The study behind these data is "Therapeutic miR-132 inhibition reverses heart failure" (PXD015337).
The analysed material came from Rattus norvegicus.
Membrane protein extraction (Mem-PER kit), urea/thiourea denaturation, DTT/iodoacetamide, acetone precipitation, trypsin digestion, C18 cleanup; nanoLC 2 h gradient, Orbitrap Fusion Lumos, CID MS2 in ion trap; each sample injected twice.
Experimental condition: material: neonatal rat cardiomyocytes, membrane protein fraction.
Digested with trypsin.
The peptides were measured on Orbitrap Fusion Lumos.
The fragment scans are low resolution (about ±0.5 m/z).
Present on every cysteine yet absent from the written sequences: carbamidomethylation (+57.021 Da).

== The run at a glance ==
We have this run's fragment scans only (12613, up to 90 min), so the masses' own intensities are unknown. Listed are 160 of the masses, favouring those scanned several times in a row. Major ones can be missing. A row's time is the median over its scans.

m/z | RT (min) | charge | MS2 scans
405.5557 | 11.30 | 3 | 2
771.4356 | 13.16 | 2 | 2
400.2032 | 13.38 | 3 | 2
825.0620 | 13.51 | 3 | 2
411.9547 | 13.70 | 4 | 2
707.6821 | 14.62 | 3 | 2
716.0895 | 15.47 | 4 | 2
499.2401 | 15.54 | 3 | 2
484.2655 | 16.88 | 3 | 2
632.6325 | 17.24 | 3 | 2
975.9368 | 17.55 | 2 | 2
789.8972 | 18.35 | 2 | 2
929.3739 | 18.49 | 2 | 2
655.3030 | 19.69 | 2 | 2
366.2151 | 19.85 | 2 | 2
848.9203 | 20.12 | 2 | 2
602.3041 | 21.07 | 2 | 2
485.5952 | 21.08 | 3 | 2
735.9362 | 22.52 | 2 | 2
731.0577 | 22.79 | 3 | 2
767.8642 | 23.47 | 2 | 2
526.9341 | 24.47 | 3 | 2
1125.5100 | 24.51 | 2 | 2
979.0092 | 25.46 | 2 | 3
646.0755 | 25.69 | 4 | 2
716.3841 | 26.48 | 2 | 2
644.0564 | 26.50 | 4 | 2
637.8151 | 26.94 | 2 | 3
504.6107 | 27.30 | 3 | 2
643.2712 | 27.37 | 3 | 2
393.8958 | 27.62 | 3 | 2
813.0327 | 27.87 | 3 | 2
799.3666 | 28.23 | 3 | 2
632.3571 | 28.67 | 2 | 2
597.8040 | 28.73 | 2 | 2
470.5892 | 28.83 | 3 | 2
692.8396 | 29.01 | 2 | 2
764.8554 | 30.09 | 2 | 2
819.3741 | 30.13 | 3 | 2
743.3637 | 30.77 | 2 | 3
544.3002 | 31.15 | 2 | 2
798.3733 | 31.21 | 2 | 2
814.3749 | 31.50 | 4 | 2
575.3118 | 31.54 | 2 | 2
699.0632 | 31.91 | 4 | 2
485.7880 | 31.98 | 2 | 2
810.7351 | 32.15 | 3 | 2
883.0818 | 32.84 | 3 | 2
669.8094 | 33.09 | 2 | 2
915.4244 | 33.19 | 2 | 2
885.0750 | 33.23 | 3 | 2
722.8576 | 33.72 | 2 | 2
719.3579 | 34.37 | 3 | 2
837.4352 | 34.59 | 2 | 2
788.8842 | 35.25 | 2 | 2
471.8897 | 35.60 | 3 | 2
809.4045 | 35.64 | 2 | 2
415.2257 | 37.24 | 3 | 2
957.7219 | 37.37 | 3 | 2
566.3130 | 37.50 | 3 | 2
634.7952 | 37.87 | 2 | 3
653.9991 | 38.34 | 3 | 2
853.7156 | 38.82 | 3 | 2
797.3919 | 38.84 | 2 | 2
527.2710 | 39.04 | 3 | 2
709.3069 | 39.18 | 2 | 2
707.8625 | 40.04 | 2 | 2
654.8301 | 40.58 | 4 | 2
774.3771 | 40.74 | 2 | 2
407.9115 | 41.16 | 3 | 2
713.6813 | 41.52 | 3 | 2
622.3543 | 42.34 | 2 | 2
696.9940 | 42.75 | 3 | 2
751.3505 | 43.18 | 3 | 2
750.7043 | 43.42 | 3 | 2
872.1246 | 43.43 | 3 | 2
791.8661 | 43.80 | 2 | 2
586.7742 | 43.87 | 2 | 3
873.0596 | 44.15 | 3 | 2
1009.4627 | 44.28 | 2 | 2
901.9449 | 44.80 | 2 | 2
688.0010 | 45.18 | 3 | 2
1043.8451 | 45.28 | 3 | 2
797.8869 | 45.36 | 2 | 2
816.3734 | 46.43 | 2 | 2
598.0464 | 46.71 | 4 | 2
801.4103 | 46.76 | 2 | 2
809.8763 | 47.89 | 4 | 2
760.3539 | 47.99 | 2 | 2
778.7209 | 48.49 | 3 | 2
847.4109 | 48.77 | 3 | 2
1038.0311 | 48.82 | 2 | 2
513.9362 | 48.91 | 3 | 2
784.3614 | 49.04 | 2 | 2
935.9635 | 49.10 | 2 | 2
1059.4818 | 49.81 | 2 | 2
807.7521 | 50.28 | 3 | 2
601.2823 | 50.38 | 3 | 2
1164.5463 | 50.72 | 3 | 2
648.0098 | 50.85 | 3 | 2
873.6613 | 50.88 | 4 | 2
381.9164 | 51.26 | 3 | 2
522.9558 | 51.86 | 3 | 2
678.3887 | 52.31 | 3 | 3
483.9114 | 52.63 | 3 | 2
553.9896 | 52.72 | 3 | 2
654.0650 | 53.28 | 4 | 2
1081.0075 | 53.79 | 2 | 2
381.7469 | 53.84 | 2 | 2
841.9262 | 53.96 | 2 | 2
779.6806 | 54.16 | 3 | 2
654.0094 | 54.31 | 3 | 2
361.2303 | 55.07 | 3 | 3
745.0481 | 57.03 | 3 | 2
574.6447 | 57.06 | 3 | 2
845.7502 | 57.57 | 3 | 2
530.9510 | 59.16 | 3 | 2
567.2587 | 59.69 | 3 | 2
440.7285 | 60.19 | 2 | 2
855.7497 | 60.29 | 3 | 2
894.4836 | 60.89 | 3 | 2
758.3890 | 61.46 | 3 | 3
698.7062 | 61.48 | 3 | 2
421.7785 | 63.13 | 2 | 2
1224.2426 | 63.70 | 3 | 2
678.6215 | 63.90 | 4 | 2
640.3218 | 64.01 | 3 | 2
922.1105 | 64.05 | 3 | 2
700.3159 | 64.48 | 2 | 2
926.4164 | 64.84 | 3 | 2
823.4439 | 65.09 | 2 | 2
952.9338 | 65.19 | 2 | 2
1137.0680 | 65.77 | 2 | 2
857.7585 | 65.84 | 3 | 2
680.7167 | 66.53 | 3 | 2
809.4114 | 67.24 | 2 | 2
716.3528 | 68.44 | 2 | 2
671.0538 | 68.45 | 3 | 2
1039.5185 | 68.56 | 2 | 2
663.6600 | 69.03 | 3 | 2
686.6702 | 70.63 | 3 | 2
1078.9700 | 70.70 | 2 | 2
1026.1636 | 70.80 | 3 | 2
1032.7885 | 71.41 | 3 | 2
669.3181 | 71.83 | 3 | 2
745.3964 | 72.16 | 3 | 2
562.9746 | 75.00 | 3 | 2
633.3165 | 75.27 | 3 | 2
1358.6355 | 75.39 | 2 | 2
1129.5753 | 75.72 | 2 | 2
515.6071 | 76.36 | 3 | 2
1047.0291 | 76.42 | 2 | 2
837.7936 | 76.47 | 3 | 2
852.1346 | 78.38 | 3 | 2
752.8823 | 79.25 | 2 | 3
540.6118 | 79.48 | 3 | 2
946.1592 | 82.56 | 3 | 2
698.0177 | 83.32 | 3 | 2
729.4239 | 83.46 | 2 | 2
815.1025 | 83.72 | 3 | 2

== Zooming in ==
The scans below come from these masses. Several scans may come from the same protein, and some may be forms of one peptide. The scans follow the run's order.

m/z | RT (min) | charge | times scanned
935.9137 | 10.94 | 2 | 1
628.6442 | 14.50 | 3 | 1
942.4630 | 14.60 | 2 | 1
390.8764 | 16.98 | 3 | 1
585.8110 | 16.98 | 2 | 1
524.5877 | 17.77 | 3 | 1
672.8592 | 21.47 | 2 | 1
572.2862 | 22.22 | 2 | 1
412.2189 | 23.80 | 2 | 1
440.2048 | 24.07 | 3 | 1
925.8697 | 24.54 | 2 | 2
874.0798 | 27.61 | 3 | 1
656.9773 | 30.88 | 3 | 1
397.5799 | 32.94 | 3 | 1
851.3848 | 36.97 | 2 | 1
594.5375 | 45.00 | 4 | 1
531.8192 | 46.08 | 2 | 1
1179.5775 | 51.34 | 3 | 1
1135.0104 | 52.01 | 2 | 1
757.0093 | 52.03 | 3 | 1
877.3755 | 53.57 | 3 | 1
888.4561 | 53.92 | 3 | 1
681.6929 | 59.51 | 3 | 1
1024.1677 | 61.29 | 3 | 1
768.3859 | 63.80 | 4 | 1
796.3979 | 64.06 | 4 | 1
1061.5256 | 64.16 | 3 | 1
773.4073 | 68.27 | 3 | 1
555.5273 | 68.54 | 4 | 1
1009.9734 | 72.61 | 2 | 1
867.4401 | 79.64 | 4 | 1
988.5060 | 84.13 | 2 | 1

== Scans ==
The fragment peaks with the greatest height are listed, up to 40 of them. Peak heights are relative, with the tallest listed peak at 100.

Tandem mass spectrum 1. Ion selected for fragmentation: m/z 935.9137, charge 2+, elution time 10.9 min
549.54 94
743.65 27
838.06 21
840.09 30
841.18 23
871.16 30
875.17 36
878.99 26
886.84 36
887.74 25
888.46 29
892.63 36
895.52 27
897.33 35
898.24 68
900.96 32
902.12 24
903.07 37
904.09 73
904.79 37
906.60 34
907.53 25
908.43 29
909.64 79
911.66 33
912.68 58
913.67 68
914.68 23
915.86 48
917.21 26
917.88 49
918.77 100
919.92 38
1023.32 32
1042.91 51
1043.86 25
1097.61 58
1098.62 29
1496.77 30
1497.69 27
Fragment assignments:
1097.61	y10+
549.54	y10++
743.65	y14++
1496.77	b15+
1098.62	y10+ M+1
1497.69	b15+ M+1
Best hit: GQAESEGDAPGPREDAER 60% or something unlisted 40%

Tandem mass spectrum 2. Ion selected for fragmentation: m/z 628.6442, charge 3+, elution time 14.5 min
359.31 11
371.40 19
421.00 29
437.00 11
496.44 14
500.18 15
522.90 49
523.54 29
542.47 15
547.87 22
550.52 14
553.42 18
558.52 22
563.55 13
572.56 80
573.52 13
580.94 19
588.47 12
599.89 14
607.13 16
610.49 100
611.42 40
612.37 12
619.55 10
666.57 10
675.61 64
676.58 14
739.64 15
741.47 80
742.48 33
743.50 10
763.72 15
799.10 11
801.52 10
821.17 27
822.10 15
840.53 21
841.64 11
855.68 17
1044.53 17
Fragment assignments:
359.31	y3+
496.44	y4+
553.42	y5+
610.49	y6+
741.47	y7+
371.40	y7++
840.53	y8+
421.00	y8++
542.47	y11++
607.13	y12++
675.61	y13++
739.64	y14++
821.17	y15++
547.87	y15+++
580.94	y16+++
599.89	y17+++
801.52	b7+
437.00	b8++
1044.53	b10+
522.90	b10++
572.56	b11++
763.72	b15++
799.10	b16++
855.68	b17++
563.55	b11-H2O++
666.57	b13++ or y13-H2O++
611.42	y6+ M+1
742.48	y7+ M+1
841.64	y8+ M+1
Best hit: SGVYKHEAGDVMGGHAIR 99%

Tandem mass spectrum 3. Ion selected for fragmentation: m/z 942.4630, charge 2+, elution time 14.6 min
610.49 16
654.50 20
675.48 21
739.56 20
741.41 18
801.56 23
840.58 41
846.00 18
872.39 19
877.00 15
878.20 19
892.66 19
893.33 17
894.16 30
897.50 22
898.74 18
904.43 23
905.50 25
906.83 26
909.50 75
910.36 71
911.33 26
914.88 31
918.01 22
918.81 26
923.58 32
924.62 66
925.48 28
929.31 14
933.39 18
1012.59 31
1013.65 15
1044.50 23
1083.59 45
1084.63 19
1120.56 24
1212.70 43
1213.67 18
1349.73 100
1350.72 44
Same neutral mass as scan 2, at another charge and at about the same time. The peaks in common include scan 2's b7+, b10+, y6+, y7+, y8+, y13++ and y14++.
Fragment assignments:
610.49	y6+
741.41	y7+
840.58	y8+
1012.59	y10+
1083.59	y11+
1212.70	y12+
1349.73	y13+
675.48	y13++
739.56	y14++
801.56	b7+
872.39	b8+
1044.50	b10+
654.50	b6-H2O+
933.39	precursor-H2O++
1013.65	y10+ M+1
1084.63	y11+ M+1
1213.67	y12+ M+1
1350.72	y13+ M+1
Best hit: SGVYKHEAGDVMGGHAIR 99%

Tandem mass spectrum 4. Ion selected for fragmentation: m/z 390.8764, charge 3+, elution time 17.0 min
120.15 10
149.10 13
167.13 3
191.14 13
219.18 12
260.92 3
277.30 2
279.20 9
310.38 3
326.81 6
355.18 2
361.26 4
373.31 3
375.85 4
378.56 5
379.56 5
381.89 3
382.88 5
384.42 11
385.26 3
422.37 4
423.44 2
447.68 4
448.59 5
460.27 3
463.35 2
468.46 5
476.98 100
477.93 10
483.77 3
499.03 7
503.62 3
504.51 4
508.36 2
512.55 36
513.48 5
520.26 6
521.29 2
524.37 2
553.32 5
Fragment assignments:
361.26	y3+
524.37	y4+
476.98	y8++
512.55	y9++
219.18	b2+
191.14	a2+
120.15	imm. F
Best hit: FAGEKNYLTK 95%

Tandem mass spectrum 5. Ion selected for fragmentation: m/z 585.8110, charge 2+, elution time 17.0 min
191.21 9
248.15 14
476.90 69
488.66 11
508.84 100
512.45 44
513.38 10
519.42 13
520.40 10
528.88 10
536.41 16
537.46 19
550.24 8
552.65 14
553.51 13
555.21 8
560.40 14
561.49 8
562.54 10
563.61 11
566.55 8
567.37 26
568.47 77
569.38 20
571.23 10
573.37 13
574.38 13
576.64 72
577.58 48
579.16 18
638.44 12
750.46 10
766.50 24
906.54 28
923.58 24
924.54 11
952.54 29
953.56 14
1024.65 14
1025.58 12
Fragment assignments:
638.44	y5+
766.50	y6+
952.54	y8+
476.90	y8++
512.45	y9++
923.58	b8+
1024.65	b9+
906.54	b8-NH3+
191.21	a2+
248.15	y2+ or a3+
576.64	precursor-H2O++
924.54	b8+ M+1
953.56	y8+ M+1
Best hit: FAGEKNYLTK 99%

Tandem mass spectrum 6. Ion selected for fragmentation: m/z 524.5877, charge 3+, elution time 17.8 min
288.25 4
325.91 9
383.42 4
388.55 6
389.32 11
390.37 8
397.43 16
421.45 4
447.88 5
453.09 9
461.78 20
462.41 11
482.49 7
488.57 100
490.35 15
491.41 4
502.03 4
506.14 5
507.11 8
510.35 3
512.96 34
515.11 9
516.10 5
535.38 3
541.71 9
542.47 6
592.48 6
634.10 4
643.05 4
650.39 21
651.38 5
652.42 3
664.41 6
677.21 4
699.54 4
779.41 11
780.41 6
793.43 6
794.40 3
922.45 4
Fragment assignments:
288.25	y2+
389.32	y3+
490.35	y4+
650.39	y5+
325.91	y5++
779.41	y6+
421.45	b4+
535.38	b5+
664.41	b6+
793.43	b7+
397.43	b7++
922.45	b8+
461.78	b8++
541.71	b9++
592.48	b10++
643.05	b11++
699.54	b12++
453.09	b8-H2O++ or b8-NH3++
491.41	y4+ M+1
651.38	y5+ M+1
780.41	y6+ M+1
794.40	b7+ M+1
Best hit: LHAVNEEECTTLR 99%

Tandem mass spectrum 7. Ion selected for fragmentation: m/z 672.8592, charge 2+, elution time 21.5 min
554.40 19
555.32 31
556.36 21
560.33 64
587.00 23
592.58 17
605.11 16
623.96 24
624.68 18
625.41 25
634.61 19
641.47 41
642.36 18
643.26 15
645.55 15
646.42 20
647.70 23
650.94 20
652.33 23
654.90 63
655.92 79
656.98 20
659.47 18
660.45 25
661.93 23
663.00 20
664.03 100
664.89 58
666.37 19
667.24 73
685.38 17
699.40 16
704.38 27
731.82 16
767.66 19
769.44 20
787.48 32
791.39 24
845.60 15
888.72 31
Fragment assignments: nothing assigned
Best hit: not identified

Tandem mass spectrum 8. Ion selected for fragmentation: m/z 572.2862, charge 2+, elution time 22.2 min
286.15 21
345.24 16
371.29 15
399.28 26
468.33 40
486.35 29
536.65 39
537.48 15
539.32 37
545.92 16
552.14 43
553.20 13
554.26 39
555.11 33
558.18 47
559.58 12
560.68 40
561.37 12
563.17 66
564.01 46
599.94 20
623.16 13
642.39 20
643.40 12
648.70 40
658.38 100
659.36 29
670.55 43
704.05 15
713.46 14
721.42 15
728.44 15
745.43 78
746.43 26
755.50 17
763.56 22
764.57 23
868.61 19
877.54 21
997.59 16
Fragment assignments:
561.37	y5+
658.38	y6+
745.43	y7+
286.15	b3+
399.28	b4+
486.35	b5+
468.33	b5-H2O+
371.29	a4+
563.17	precursor-H2O++
659.36	y6+ M+1
746.43	y7+ M+1
Best hit: VDALSPEGEAR 90%

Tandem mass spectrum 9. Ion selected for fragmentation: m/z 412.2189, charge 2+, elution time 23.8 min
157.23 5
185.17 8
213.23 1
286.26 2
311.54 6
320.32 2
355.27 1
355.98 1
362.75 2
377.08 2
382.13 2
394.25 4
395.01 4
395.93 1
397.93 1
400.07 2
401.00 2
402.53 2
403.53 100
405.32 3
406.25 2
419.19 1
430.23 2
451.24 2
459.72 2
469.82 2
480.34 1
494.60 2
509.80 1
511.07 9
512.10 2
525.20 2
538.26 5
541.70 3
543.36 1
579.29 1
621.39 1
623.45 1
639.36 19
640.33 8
Fragment assignments:
538.26	y4+
639.36	y5+
320.32	y5++
185.17	b2+
403.53	precursor-H2O++
640.33	y5+ M+1
Best hit: ALTSFER 65% or something unlisted 35%

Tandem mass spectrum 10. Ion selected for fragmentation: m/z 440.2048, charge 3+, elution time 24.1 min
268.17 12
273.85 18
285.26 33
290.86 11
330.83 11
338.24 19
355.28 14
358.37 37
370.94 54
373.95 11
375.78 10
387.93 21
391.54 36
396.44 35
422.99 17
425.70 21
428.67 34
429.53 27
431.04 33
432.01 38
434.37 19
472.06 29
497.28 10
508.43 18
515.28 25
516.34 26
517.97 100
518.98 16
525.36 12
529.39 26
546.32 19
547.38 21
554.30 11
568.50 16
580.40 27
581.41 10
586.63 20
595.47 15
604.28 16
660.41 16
Fragment assignments:
355.28	y3+
515.28	y4+
358.37	y6++
517.97	y9++
285.26	b2+
604.28	b5+
497.28	y4-H2O+
391.54	y10+++ or b10+++
586.63	y10++ or b10++
434.37	precursor-H2O+++
Best hit: FHFGDSLCAHK 99%

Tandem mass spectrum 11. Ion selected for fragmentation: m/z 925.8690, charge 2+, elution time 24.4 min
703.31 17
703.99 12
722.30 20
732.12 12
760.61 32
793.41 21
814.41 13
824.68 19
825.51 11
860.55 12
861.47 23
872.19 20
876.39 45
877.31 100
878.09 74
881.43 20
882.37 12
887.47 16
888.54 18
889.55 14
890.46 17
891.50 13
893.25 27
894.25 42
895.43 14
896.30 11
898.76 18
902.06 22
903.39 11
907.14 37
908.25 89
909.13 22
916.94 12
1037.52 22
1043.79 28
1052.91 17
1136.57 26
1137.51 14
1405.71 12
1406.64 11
Fragment assignments:
722.30	y7+
793.41	y8+
908.25	y9+
1037.52	y10+
1136.57	y11+
1405.71	y14+
703.31	y14++
732.12	y15++
760.61	y16++
860.55	y18++
814.41	b9+
890.46	y9-H2O+
916.94	precursor-H2O++
909.13	y9+ M+1
1137.51	y11+ M+1
1406.64	y14+ M+1
Best hit: MAEGGPGDVEDAGDCSGAR 99%

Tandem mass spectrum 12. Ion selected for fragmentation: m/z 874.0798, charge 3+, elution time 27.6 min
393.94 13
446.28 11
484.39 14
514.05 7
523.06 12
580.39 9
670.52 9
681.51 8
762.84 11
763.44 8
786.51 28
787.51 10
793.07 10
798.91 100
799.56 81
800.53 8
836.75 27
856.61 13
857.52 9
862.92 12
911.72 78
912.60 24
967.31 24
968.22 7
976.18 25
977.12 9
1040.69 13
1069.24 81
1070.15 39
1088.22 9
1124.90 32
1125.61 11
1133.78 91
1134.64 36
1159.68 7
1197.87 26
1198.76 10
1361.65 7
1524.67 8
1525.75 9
Fragment assignments:
446.28	y4+
786.51	y7+
393.94	y7++
523.06	y9++
1159.68	y10+
580.39	y10++
1361.65	y12+
681.51	y12++
1524.67	y13+
762.84	y13++
862.92	y15++
911.72	y16++
976.18	y17++
1040.69	y18++
1069.24	y19++
1133.78	y20++
1197.87	y21++
798.91	y21+++
836.75	y22+++
484.39	b4+
670.52	b6+
799.56	b7+
1088.22	b19++
514.05	y9-H2O++
787.51	y7+ M+1
800.53	b7+ M+1
1525.75	y13+ M+1
Best hit: LLKEGEEPTVYSDDEEPKDEAAR 99%

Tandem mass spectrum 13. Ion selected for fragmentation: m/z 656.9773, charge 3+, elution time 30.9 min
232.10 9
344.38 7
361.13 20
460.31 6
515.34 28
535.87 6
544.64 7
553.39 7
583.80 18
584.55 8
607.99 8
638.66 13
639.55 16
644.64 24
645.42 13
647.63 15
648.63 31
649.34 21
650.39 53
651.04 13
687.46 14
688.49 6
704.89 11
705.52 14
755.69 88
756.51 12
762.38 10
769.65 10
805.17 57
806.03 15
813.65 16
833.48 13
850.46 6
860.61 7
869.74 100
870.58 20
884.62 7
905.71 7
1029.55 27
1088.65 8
Fragment assignments:
687.46	y8+
344.38	y8++
850.46	y9+
583.80	y12++
648.63	y13++
704.89	y14++
755.69	y15++
805.17	y16++
869.74	y17++
232.10	b2+
361.13	b3+
460.31	b4+
515.34	y6-H2O+
833.48	y9-NH3+
639.55	y13-H2O++
651.04	precursor-H2O+++
688.49	y8+ M+1
Best hit: CAEVTLEGQMYPGKGGGSK 99%

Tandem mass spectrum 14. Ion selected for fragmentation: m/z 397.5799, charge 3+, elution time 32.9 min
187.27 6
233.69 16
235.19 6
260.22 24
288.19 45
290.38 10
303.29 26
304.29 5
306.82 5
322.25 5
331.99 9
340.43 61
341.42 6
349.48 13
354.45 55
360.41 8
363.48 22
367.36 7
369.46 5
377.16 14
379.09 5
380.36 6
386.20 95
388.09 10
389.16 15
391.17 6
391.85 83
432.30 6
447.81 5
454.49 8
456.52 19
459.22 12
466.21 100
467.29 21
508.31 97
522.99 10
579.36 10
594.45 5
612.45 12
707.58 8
Fragment assignments:
303.29	y2+
466.21	y3+
233.69	y3++
579.36	y4+
290.38	y4++
340.43	y5++
369.46	y6++
454.49	b4+
612.45	b6+
306.82	b6++
363.48	b7++
522.99	y9-H2O++
594.45	b6-H2O+
707.58	b7-H2O+
354.45	b7-H2O++
391.85	precursor-H2O+++
467.29	y3+ M+1
Best hit: KLLVGTLYQR 99%

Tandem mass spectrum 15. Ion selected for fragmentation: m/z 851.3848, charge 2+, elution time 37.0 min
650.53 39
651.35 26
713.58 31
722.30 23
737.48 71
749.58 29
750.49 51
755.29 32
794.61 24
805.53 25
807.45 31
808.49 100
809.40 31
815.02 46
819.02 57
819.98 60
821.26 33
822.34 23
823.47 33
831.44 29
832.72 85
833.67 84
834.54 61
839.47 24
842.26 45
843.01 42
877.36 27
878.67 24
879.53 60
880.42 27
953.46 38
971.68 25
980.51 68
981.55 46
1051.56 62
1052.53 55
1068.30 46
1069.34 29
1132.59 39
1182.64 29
Fragment assignments:
953.46	y8+
1052.53	y9+
713.58	y12++
650.53	b5+
749.58	b6+
842.26	precursor-H2O++
Best hit: IYMNQVCDDTVTSR 90%

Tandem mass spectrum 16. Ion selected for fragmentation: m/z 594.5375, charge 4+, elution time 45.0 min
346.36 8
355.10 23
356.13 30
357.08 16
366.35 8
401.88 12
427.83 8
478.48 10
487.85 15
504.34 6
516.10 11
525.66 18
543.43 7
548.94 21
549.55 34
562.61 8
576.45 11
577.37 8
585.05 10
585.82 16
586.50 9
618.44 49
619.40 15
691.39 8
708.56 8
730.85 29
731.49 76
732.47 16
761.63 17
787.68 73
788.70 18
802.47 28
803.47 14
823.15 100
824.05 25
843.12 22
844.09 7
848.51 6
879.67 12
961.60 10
Fragment assignments:
504.34	y4+
618.44	y5+
731.49	y6+
366.35	y6++
802.47	y7+
401.88	y7++
761.63	y13++
843.12	y14++
562.61	y14+++
691.39	b6+
346.36	b6++
427.83	b7++
730.85	b12++
487.85	b12+++
787.68	b13++
525.66	b13+++
823.15	b14++
879.67	b15++
619.40	y5+ M+1
732.47	y6+ M+1
803.47	y7+ M+1
Best hit: GYRQDAYDGRDYIALNEDLK 90%

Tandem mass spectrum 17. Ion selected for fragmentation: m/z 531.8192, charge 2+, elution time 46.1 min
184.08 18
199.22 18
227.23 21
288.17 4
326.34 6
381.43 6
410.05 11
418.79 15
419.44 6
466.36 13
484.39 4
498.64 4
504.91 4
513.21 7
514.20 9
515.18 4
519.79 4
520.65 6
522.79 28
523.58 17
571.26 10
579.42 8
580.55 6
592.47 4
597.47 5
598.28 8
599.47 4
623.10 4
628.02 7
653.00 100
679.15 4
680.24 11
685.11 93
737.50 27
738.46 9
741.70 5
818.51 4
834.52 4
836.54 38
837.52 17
Against scan 14, the neutral mass is about 128.09 Da lighter. Recurring here: scan 14's y3+ and y4+. Moved by the same mass: scan 14's b4+ to 326.34 (b3+ here), b6+ to 484.39 (b5+ here).
Fragment assignments:
466.36	y3+
579.42	y4+
737.50	y6+
836.54	y7+
418.79	y7++
227.23	b2+
326.34	b3+
484.39	b5+
597.47	b6+
818.51	y7-H2O+
410.05	y7-H2O++
199.22	a2+
522.79	precursor-H2O++
738.46	y6+ M+1
837.52	y7+ M+1
Best hit: LLVGTLYQR 99%

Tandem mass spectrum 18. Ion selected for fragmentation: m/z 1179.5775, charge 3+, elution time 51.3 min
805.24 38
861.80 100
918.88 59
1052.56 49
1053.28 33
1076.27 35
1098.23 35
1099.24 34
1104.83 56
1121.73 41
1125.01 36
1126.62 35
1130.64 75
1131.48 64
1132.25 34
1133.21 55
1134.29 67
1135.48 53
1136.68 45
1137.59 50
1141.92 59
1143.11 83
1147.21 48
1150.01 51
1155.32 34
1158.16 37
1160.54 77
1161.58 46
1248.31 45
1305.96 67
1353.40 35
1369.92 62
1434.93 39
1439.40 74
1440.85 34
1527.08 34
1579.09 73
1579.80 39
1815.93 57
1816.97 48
Fragment assignments:
861.80	y15++
918.88	y16++
1133.21	y20++
1248.31	y22++
1305.96	y23++
1369.92	y24++
1527.08	y26++
1815.93	b15+
1579.09	b27++
1816.97	b15+ M+1
Best hit: LLEQWEKDDDIEEGDLPEHKRPSAPIDFSK 90%

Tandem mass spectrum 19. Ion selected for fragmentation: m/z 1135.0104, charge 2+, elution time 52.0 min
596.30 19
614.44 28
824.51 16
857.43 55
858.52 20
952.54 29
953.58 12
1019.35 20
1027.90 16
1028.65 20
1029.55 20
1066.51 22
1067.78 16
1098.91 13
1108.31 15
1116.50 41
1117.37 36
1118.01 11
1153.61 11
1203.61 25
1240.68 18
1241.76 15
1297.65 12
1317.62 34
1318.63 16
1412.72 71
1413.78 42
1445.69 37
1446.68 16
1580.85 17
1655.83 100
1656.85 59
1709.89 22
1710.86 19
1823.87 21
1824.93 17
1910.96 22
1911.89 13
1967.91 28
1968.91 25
Fragment assignments:
857.43	y8+
1029.55	y10+
1116.50	y11+
1203.61	y12+
1317.62	y13+
1445.69	y14+
1655.83	y16+
1823.87	y18+
1910.96	y19+
614.44	b6+
824.51	b8+
952.54	b9+
1066.51	b10+
1153.61	b11+
1240.68	b12+
1297.65	b13+
1412.72	b14+
1580.85	b16+
1709.89	b17+
1967.91	b19+
596.30	b6-H2O+
858.52	y8+ M+1
953.58	b9+ M+1
1117.37	y11+ M+1
1241.76	b12+ M+1
1318.63	y13+ M+1
1413.78	b14+ M+1
1446.68	y14+ M+1
1656.85	y16+ M+1
1710.86	b17+ M+1
1824.93	y18+ M+1
1911.89	y19+ M+1
1968.91	b19+ M+1
Best hit: ETQSPAPLQNSSGDPAEEESPV 99%

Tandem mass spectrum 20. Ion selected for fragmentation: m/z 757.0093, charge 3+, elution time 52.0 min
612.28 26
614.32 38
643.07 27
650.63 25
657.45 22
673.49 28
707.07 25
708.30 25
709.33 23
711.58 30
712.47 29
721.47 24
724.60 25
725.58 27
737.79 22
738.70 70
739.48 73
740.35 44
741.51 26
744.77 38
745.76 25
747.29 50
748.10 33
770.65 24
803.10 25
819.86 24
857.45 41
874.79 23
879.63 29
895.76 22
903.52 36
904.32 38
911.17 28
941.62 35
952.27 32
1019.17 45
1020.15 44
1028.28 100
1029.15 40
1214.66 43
Fragment assignments:
857.45	y8+
614.32	b6+
707.07	b14++
1028.28	b20++
911.17	b18-H2O++
1019.17	b20-H2O++
Best hit: ETQSPAPLQNSSGDPAEEESPV 60% or something unlisted 40%

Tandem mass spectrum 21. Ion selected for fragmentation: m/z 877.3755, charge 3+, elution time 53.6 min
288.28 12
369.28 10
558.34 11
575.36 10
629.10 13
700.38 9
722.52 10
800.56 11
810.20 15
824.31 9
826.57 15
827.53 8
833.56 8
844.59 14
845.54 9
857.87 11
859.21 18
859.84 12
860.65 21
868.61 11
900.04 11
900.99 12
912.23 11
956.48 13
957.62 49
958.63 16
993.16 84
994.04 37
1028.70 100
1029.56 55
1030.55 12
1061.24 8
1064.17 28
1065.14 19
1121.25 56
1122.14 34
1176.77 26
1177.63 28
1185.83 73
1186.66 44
Fragment assignments:
993.16	y17++
1028.70	y18++
1064.17	y19++
1121.25	y20++
1185.83	y21++
575.36	b5+
288.28	b5++
558.34	b5-NH3+
700.38	y6-NH3+ or b7-NH3+
826.57	y14++ or b15-H2O++
900.04	y15++ or b16++
957.62	y16++ or b17++
Best hit: FLENAAADFSDEDEDEDIDGREK 90%

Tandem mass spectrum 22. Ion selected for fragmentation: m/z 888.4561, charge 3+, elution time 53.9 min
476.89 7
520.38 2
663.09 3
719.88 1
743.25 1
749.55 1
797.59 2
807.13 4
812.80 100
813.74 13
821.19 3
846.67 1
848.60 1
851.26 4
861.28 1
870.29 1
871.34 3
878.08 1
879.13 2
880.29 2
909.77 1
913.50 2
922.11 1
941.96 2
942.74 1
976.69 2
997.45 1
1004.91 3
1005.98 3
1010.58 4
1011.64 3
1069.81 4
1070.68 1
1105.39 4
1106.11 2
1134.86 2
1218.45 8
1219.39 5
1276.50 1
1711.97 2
Fragment assignments:
476.89	y8++
663.09	y11++
821.19	y14++
941.96	y16++
1005.98	y17++
1069.81	y18++
1105.39	y19++
1218.45	y21++
812.80	y21+++
Best hit: LDPEAQQQLTTNPFQPGPEQLRR 90%

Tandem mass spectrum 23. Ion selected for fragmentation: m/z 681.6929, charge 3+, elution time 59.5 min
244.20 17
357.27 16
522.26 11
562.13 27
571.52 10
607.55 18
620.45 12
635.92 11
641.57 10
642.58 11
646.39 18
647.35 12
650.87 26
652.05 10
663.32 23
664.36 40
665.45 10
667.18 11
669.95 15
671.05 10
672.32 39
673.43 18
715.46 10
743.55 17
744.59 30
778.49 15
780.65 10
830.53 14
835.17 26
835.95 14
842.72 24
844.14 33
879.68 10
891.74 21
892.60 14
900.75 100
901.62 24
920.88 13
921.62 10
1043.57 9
Fragment assignments:
244.20	y2+
357.27	y3+
571.52	y5+
672.32	y6+
743.55	y7+
830.53	y8+
1043.57	b9+
522.26	b9++
607.55	b11++
650.87	b12++
844.14	b16++
778.49	b15-H2O++
835.17	b16-H2O++
900.75	y17++ or b17++
673.43	y6+ M+1
Best hit: DQQKDAEVEGLSATTLLPK 90%

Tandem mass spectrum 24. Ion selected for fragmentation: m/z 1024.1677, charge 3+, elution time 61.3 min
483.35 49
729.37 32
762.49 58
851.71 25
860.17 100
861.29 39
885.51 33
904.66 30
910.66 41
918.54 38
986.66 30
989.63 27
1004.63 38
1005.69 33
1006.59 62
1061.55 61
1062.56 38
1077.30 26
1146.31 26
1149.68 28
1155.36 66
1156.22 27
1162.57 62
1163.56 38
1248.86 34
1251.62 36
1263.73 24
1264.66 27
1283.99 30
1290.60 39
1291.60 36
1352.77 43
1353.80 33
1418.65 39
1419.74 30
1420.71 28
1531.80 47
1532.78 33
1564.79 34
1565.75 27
Fragment assignments:
762.49	y7+
918.54	y9+
989.63	y10+
1149.68	y11+
1263.73	y12+
860.17	y16++
910.66	y17++
729.37	b7+
1251.62	b12+
1352.77	b13+
904.66	b17++
1077.30	b20++
1155.36	b22++
1283.99	b24++
1146.31	b22-H2O++
1353.80	b13+ M+1
Best hit: VTAVETQHGSIQTPCVVNCAGVWASSVGR 90%

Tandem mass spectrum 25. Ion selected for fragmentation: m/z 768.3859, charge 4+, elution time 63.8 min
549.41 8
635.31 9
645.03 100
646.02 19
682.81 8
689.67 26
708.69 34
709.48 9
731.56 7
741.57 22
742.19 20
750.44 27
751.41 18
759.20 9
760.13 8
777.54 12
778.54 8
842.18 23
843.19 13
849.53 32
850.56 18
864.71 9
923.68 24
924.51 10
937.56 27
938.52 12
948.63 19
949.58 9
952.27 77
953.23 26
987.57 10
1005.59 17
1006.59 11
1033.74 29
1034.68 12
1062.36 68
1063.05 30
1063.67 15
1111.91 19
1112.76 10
Fragment assignments:
777.54	y13++
842.18	y14++
923.68	y15++
952.27	y16++
1033.74	y17++
1062.36	y18++
708.69	y18+++
1111.91	y19++
750.44	b7+
849.53	b8+
948.63	b9+
1005.59	b10+
987.57	b10-H2O+ or b19-H2O++
850.56	b8+ M+1
949.58	b9+ M+1
1006.59	b10+ M+1
Best hit: DLDHGVLVVGYGYEGTDSNKDKYWLVK 90%

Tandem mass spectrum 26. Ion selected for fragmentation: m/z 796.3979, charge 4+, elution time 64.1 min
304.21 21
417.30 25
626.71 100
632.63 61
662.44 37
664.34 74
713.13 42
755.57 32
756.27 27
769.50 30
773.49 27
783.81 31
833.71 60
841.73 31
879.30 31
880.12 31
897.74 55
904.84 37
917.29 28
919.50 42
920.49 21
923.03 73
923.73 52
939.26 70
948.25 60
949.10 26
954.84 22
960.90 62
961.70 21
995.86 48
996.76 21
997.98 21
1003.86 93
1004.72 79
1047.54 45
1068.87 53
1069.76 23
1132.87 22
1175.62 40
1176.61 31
Fragment assignments:
304.21	y2+
417.30	y3+
662.44	y5+
919.50	y7+
1047.54	y8+
1175.62	y9+
880.12	y14++
769.50	b13++
833.71	b14++
897.74	b15++
948.25	b16++
632.63	b16+++
1068.87	b18++
1132.87	b19++
755.57	b19+++
923.03	b23+++
960.90	b24+++
773.49	y6-NH3+
713.13	b12++ or b18+++
920.49	y7+ M+1
1176.61	y9+ M+1
Best hit: AHAFVVQQREEELQQTLQQEQNMLER 99%

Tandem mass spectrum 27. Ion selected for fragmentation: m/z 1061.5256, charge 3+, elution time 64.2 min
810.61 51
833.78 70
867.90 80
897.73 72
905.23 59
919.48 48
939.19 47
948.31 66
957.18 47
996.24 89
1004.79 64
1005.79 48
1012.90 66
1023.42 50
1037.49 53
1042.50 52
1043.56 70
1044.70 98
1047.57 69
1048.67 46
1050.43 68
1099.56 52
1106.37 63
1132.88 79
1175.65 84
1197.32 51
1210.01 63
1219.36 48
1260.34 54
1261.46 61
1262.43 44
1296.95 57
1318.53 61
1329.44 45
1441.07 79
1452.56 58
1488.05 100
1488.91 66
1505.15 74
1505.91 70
The same neutral mass as scan 26, in a different charge state and at about the same time. Shared peaks include scan 26's b14++, b15++, b16++, b19++, y7+, y8+ and y9+.
Fragment assignments:
919.48	y7+
1047.57	y8+
1175.65	y9+
1329.44	y21++
1452.56	y23++
1488.05	y24++
1037.49	b9+
833.78	b14++
897.73	b15++
948.31	b16++
1004.79	b17++
1132.88	b19++
1197.32	b20++
1261.46	b21++
1318.53	b22++
1505.15	b25++
1048.67	y8+ M+1
Best hit: AHAFVVQQREEELQQTLQQEQNMLER 99%

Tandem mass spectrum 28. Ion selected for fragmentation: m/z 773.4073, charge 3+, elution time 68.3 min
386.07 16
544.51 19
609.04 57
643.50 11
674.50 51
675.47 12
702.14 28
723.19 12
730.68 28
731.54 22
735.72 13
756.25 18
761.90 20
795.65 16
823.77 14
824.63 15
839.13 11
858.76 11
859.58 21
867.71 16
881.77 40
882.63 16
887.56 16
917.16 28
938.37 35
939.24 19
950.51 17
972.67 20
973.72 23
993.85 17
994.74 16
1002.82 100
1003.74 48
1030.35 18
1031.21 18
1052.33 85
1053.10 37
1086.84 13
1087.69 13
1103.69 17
Fragment assignments:
824.63	y7+
881.77	y14++
938.37	y15++
1002.82	y16++
1052.33	y17++
1030.35	b17++
1086.84	b18++
674.50	b11-H2O++
Best hit: NTVEIFKFQEEENSLLHLK 90%

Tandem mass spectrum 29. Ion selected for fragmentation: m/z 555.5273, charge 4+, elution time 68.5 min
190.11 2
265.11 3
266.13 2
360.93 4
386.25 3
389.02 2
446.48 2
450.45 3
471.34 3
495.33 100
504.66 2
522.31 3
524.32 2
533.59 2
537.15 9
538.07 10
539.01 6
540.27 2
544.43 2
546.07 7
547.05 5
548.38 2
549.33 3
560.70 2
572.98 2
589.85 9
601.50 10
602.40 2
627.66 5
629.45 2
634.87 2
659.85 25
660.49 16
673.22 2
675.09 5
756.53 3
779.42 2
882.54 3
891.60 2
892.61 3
Fragment assignments:
601.50	y10++
675.09	y11++
756.53	y12++
589.85	y15+++
659.85	y17+++
538.07	b10++
660.49	b12++
882.54	y7-H2O+
Best hit: ELPLSPAYFGEDGIFRHDR 99%

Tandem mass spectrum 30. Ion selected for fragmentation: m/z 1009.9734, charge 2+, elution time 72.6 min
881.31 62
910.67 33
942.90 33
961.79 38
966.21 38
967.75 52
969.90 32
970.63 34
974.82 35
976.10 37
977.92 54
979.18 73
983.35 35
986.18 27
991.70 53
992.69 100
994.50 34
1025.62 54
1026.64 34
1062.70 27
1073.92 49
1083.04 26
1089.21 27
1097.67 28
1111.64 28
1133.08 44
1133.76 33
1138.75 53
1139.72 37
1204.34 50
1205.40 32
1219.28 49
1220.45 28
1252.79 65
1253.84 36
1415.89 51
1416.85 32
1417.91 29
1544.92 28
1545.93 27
Fragment assignments:
910.67	y8+
1025.62	y9+
1138.75	y10+
1252.79	y11+
1415.89	y12+
1544.92	y13+
881.31	b8+
994.50	b9+
1026.64	y9+ M+1
1139.72	y10+ M+1
1253.84	y11+ M+1
1416.85	y12+ M+1
1545.93	y13+ M+1
Best hit: GSCGLEYNLDYTELGLSK 90%

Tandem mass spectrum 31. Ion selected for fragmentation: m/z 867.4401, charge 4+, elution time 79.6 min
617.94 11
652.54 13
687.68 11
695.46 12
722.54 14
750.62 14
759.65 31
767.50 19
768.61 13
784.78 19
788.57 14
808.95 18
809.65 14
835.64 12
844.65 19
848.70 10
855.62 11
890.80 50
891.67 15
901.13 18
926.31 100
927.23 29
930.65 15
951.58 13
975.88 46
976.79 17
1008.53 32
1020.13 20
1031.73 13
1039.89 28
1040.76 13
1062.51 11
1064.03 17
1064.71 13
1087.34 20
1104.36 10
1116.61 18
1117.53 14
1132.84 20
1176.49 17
Fragment assignments:
722.54	y6+
835.64	y7+
890.80	y15++
926.31	y16++
617.94	y16+++
975.88	y17++
1039.89	y18++
1132.84	y20++
1176.49	y21++
901.13	y24+++
652.54	b5+
767.50	b6+
930.65	b7+
1116.61	b9+
695.46	b12++
759.65	b13++
808.95	b14++
844.65	b15++
1104.36	y19++ or y29+++
1117.53	b9+ M+1
Best hit: RPWLVDYGESGEQVAGFVKECSHITFLTIK 90%

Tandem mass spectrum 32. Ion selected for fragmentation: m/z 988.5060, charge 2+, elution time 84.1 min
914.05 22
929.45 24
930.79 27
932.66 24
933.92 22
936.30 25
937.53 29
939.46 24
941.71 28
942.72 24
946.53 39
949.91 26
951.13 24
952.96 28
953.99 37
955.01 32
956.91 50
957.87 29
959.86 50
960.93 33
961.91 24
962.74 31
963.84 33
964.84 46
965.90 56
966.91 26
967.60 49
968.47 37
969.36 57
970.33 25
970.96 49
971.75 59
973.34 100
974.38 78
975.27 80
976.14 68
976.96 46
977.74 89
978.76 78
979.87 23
Fragment assignments: nothing assigned
Best hit: GRFCGGKLPEPIVSTDSR 55% or something unlisted 45%

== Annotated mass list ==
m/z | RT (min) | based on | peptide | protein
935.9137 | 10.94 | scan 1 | GQAESEGDAPGPREDAER (uncertain) | Cgref1, if the peptide is right
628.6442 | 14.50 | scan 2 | SGVYKHEAGDVMGGHAIR | Ctsb
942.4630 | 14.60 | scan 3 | SGVYKHEAGDVMGGHAIR | Ctsb
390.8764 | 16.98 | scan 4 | FAGEKNYLTK | S100a10
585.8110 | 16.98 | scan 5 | FAGEKNYLTK | S100a10
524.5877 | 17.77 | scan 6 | LHAVNEEECTTLR | Eci2
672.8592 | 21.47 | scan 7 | not assigned | -
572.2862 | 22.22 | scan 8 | VDALSPEGEAR | Cgref1
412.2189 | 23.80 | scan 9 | ALTSFER (uncertain) | -
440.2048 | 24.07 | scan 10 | FHFGDSLCAHK | Pmpcb
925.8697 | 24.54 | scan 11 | MAEGGPGDVEDAGDCSGAR | Armcx3
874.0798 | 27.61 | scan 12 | LLKEGEEPTVYSDDEEPKDEAAR | Pgrmc1
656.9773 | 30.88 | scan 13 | CAEVTLEGQMYPGKGGGSK | Mesd
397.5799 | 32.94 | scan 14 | KLLVGTLYQR | Pon2
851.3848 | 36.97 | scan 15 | IYMNQVCDDTVTSR | Armcx3
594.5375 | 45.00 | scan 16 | GYRQDAYDGRDYIALNEDLK | RT1 class I histocompatibility antigen, AA alpha chain (P16391)
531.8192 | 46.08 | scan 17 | LLVGTLYQR | Pon2
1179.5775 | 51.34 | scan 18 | LLEQWEKDDDIEEGDLPEHKRPSAPIDFSK | Mesd
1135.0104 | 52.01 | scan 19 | ETQSPAPLQNSSGDPAEEESPV | Slc16a1
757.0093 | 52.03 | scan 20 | ETQSPAPLQNSSGDPAEEESPV (uncertain) | Slc16a1, if the peptide is right
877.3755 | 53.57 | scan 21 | FLENAAADFSDEDEDEDIDGREK | Strn
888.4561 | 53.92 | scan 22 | LDPEAQQQLTTNPFQPGPEQLRR | Cgref1
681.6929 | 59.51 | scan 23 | DQQKDAEVEGLSATTLLPK | Rabac1
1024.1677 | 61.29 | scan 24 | VTAVETQHGSIQTPCVVNCAGVWASSVGR | Sardh
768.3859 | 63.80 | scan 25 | DLDHGVLVVGYGYEGTDSNKDKYWLVK | Ctsl
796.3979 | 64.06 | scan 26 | AHAFVVQQREEELQQTLQQEQNMLER | Plec
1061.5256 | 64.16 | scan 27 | AHAFVVQQREEELQQTLQQEQNMLER | Plec
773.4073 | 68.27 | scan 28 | NTVEIFKFQEEENSLLHLK | Pon2
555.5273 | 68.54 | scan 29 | ELPLSPAYFGEDGIFRHDR | Pbxip1
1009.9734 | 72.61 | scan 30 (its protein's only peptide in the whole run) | GSCGLEYNLDYTELGLSK | Saraf (rests on one peptide)
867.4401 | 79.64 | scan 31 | RPWLVDYGESGEQVAGFVKECSHITFLTIK | Ctsa
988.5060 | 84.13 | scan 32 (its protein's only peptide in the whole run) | GRFCGGKLPEPIVSTDSR (uncertain) | Bmp1, if the peptide is right (rests on one peptide)

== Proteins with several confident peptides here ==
- Scans 8 and 22: 2 peptides of Cell growth regulator with EF hand domain protein 1 (Cgref1, P97586). These scans cover residues 30-52 and 213-223 of its 281 residues. Scan 1 may belong here too.
- Scans 11 and 15: 2 peptides of Armadillo repeat-containing X-linked protein 3 (Armcx3, Q5XID7). These scans cover residues 38-56 and 202-215 of its 379 residues.
- Scans 13 and 18: 2 peptides of LRP chaperone MESD (Mesd, Q5U2R7). These scans cover residues 57-86 and 171-189 of its 224 residues.
- Scans 14, 17 and 28: 3 peptides of Serum paraoxonase/arylesterase 2 (Pon2, Q6AXM8). These scans cover residues 138-156 and 339-348 of its 354 residues.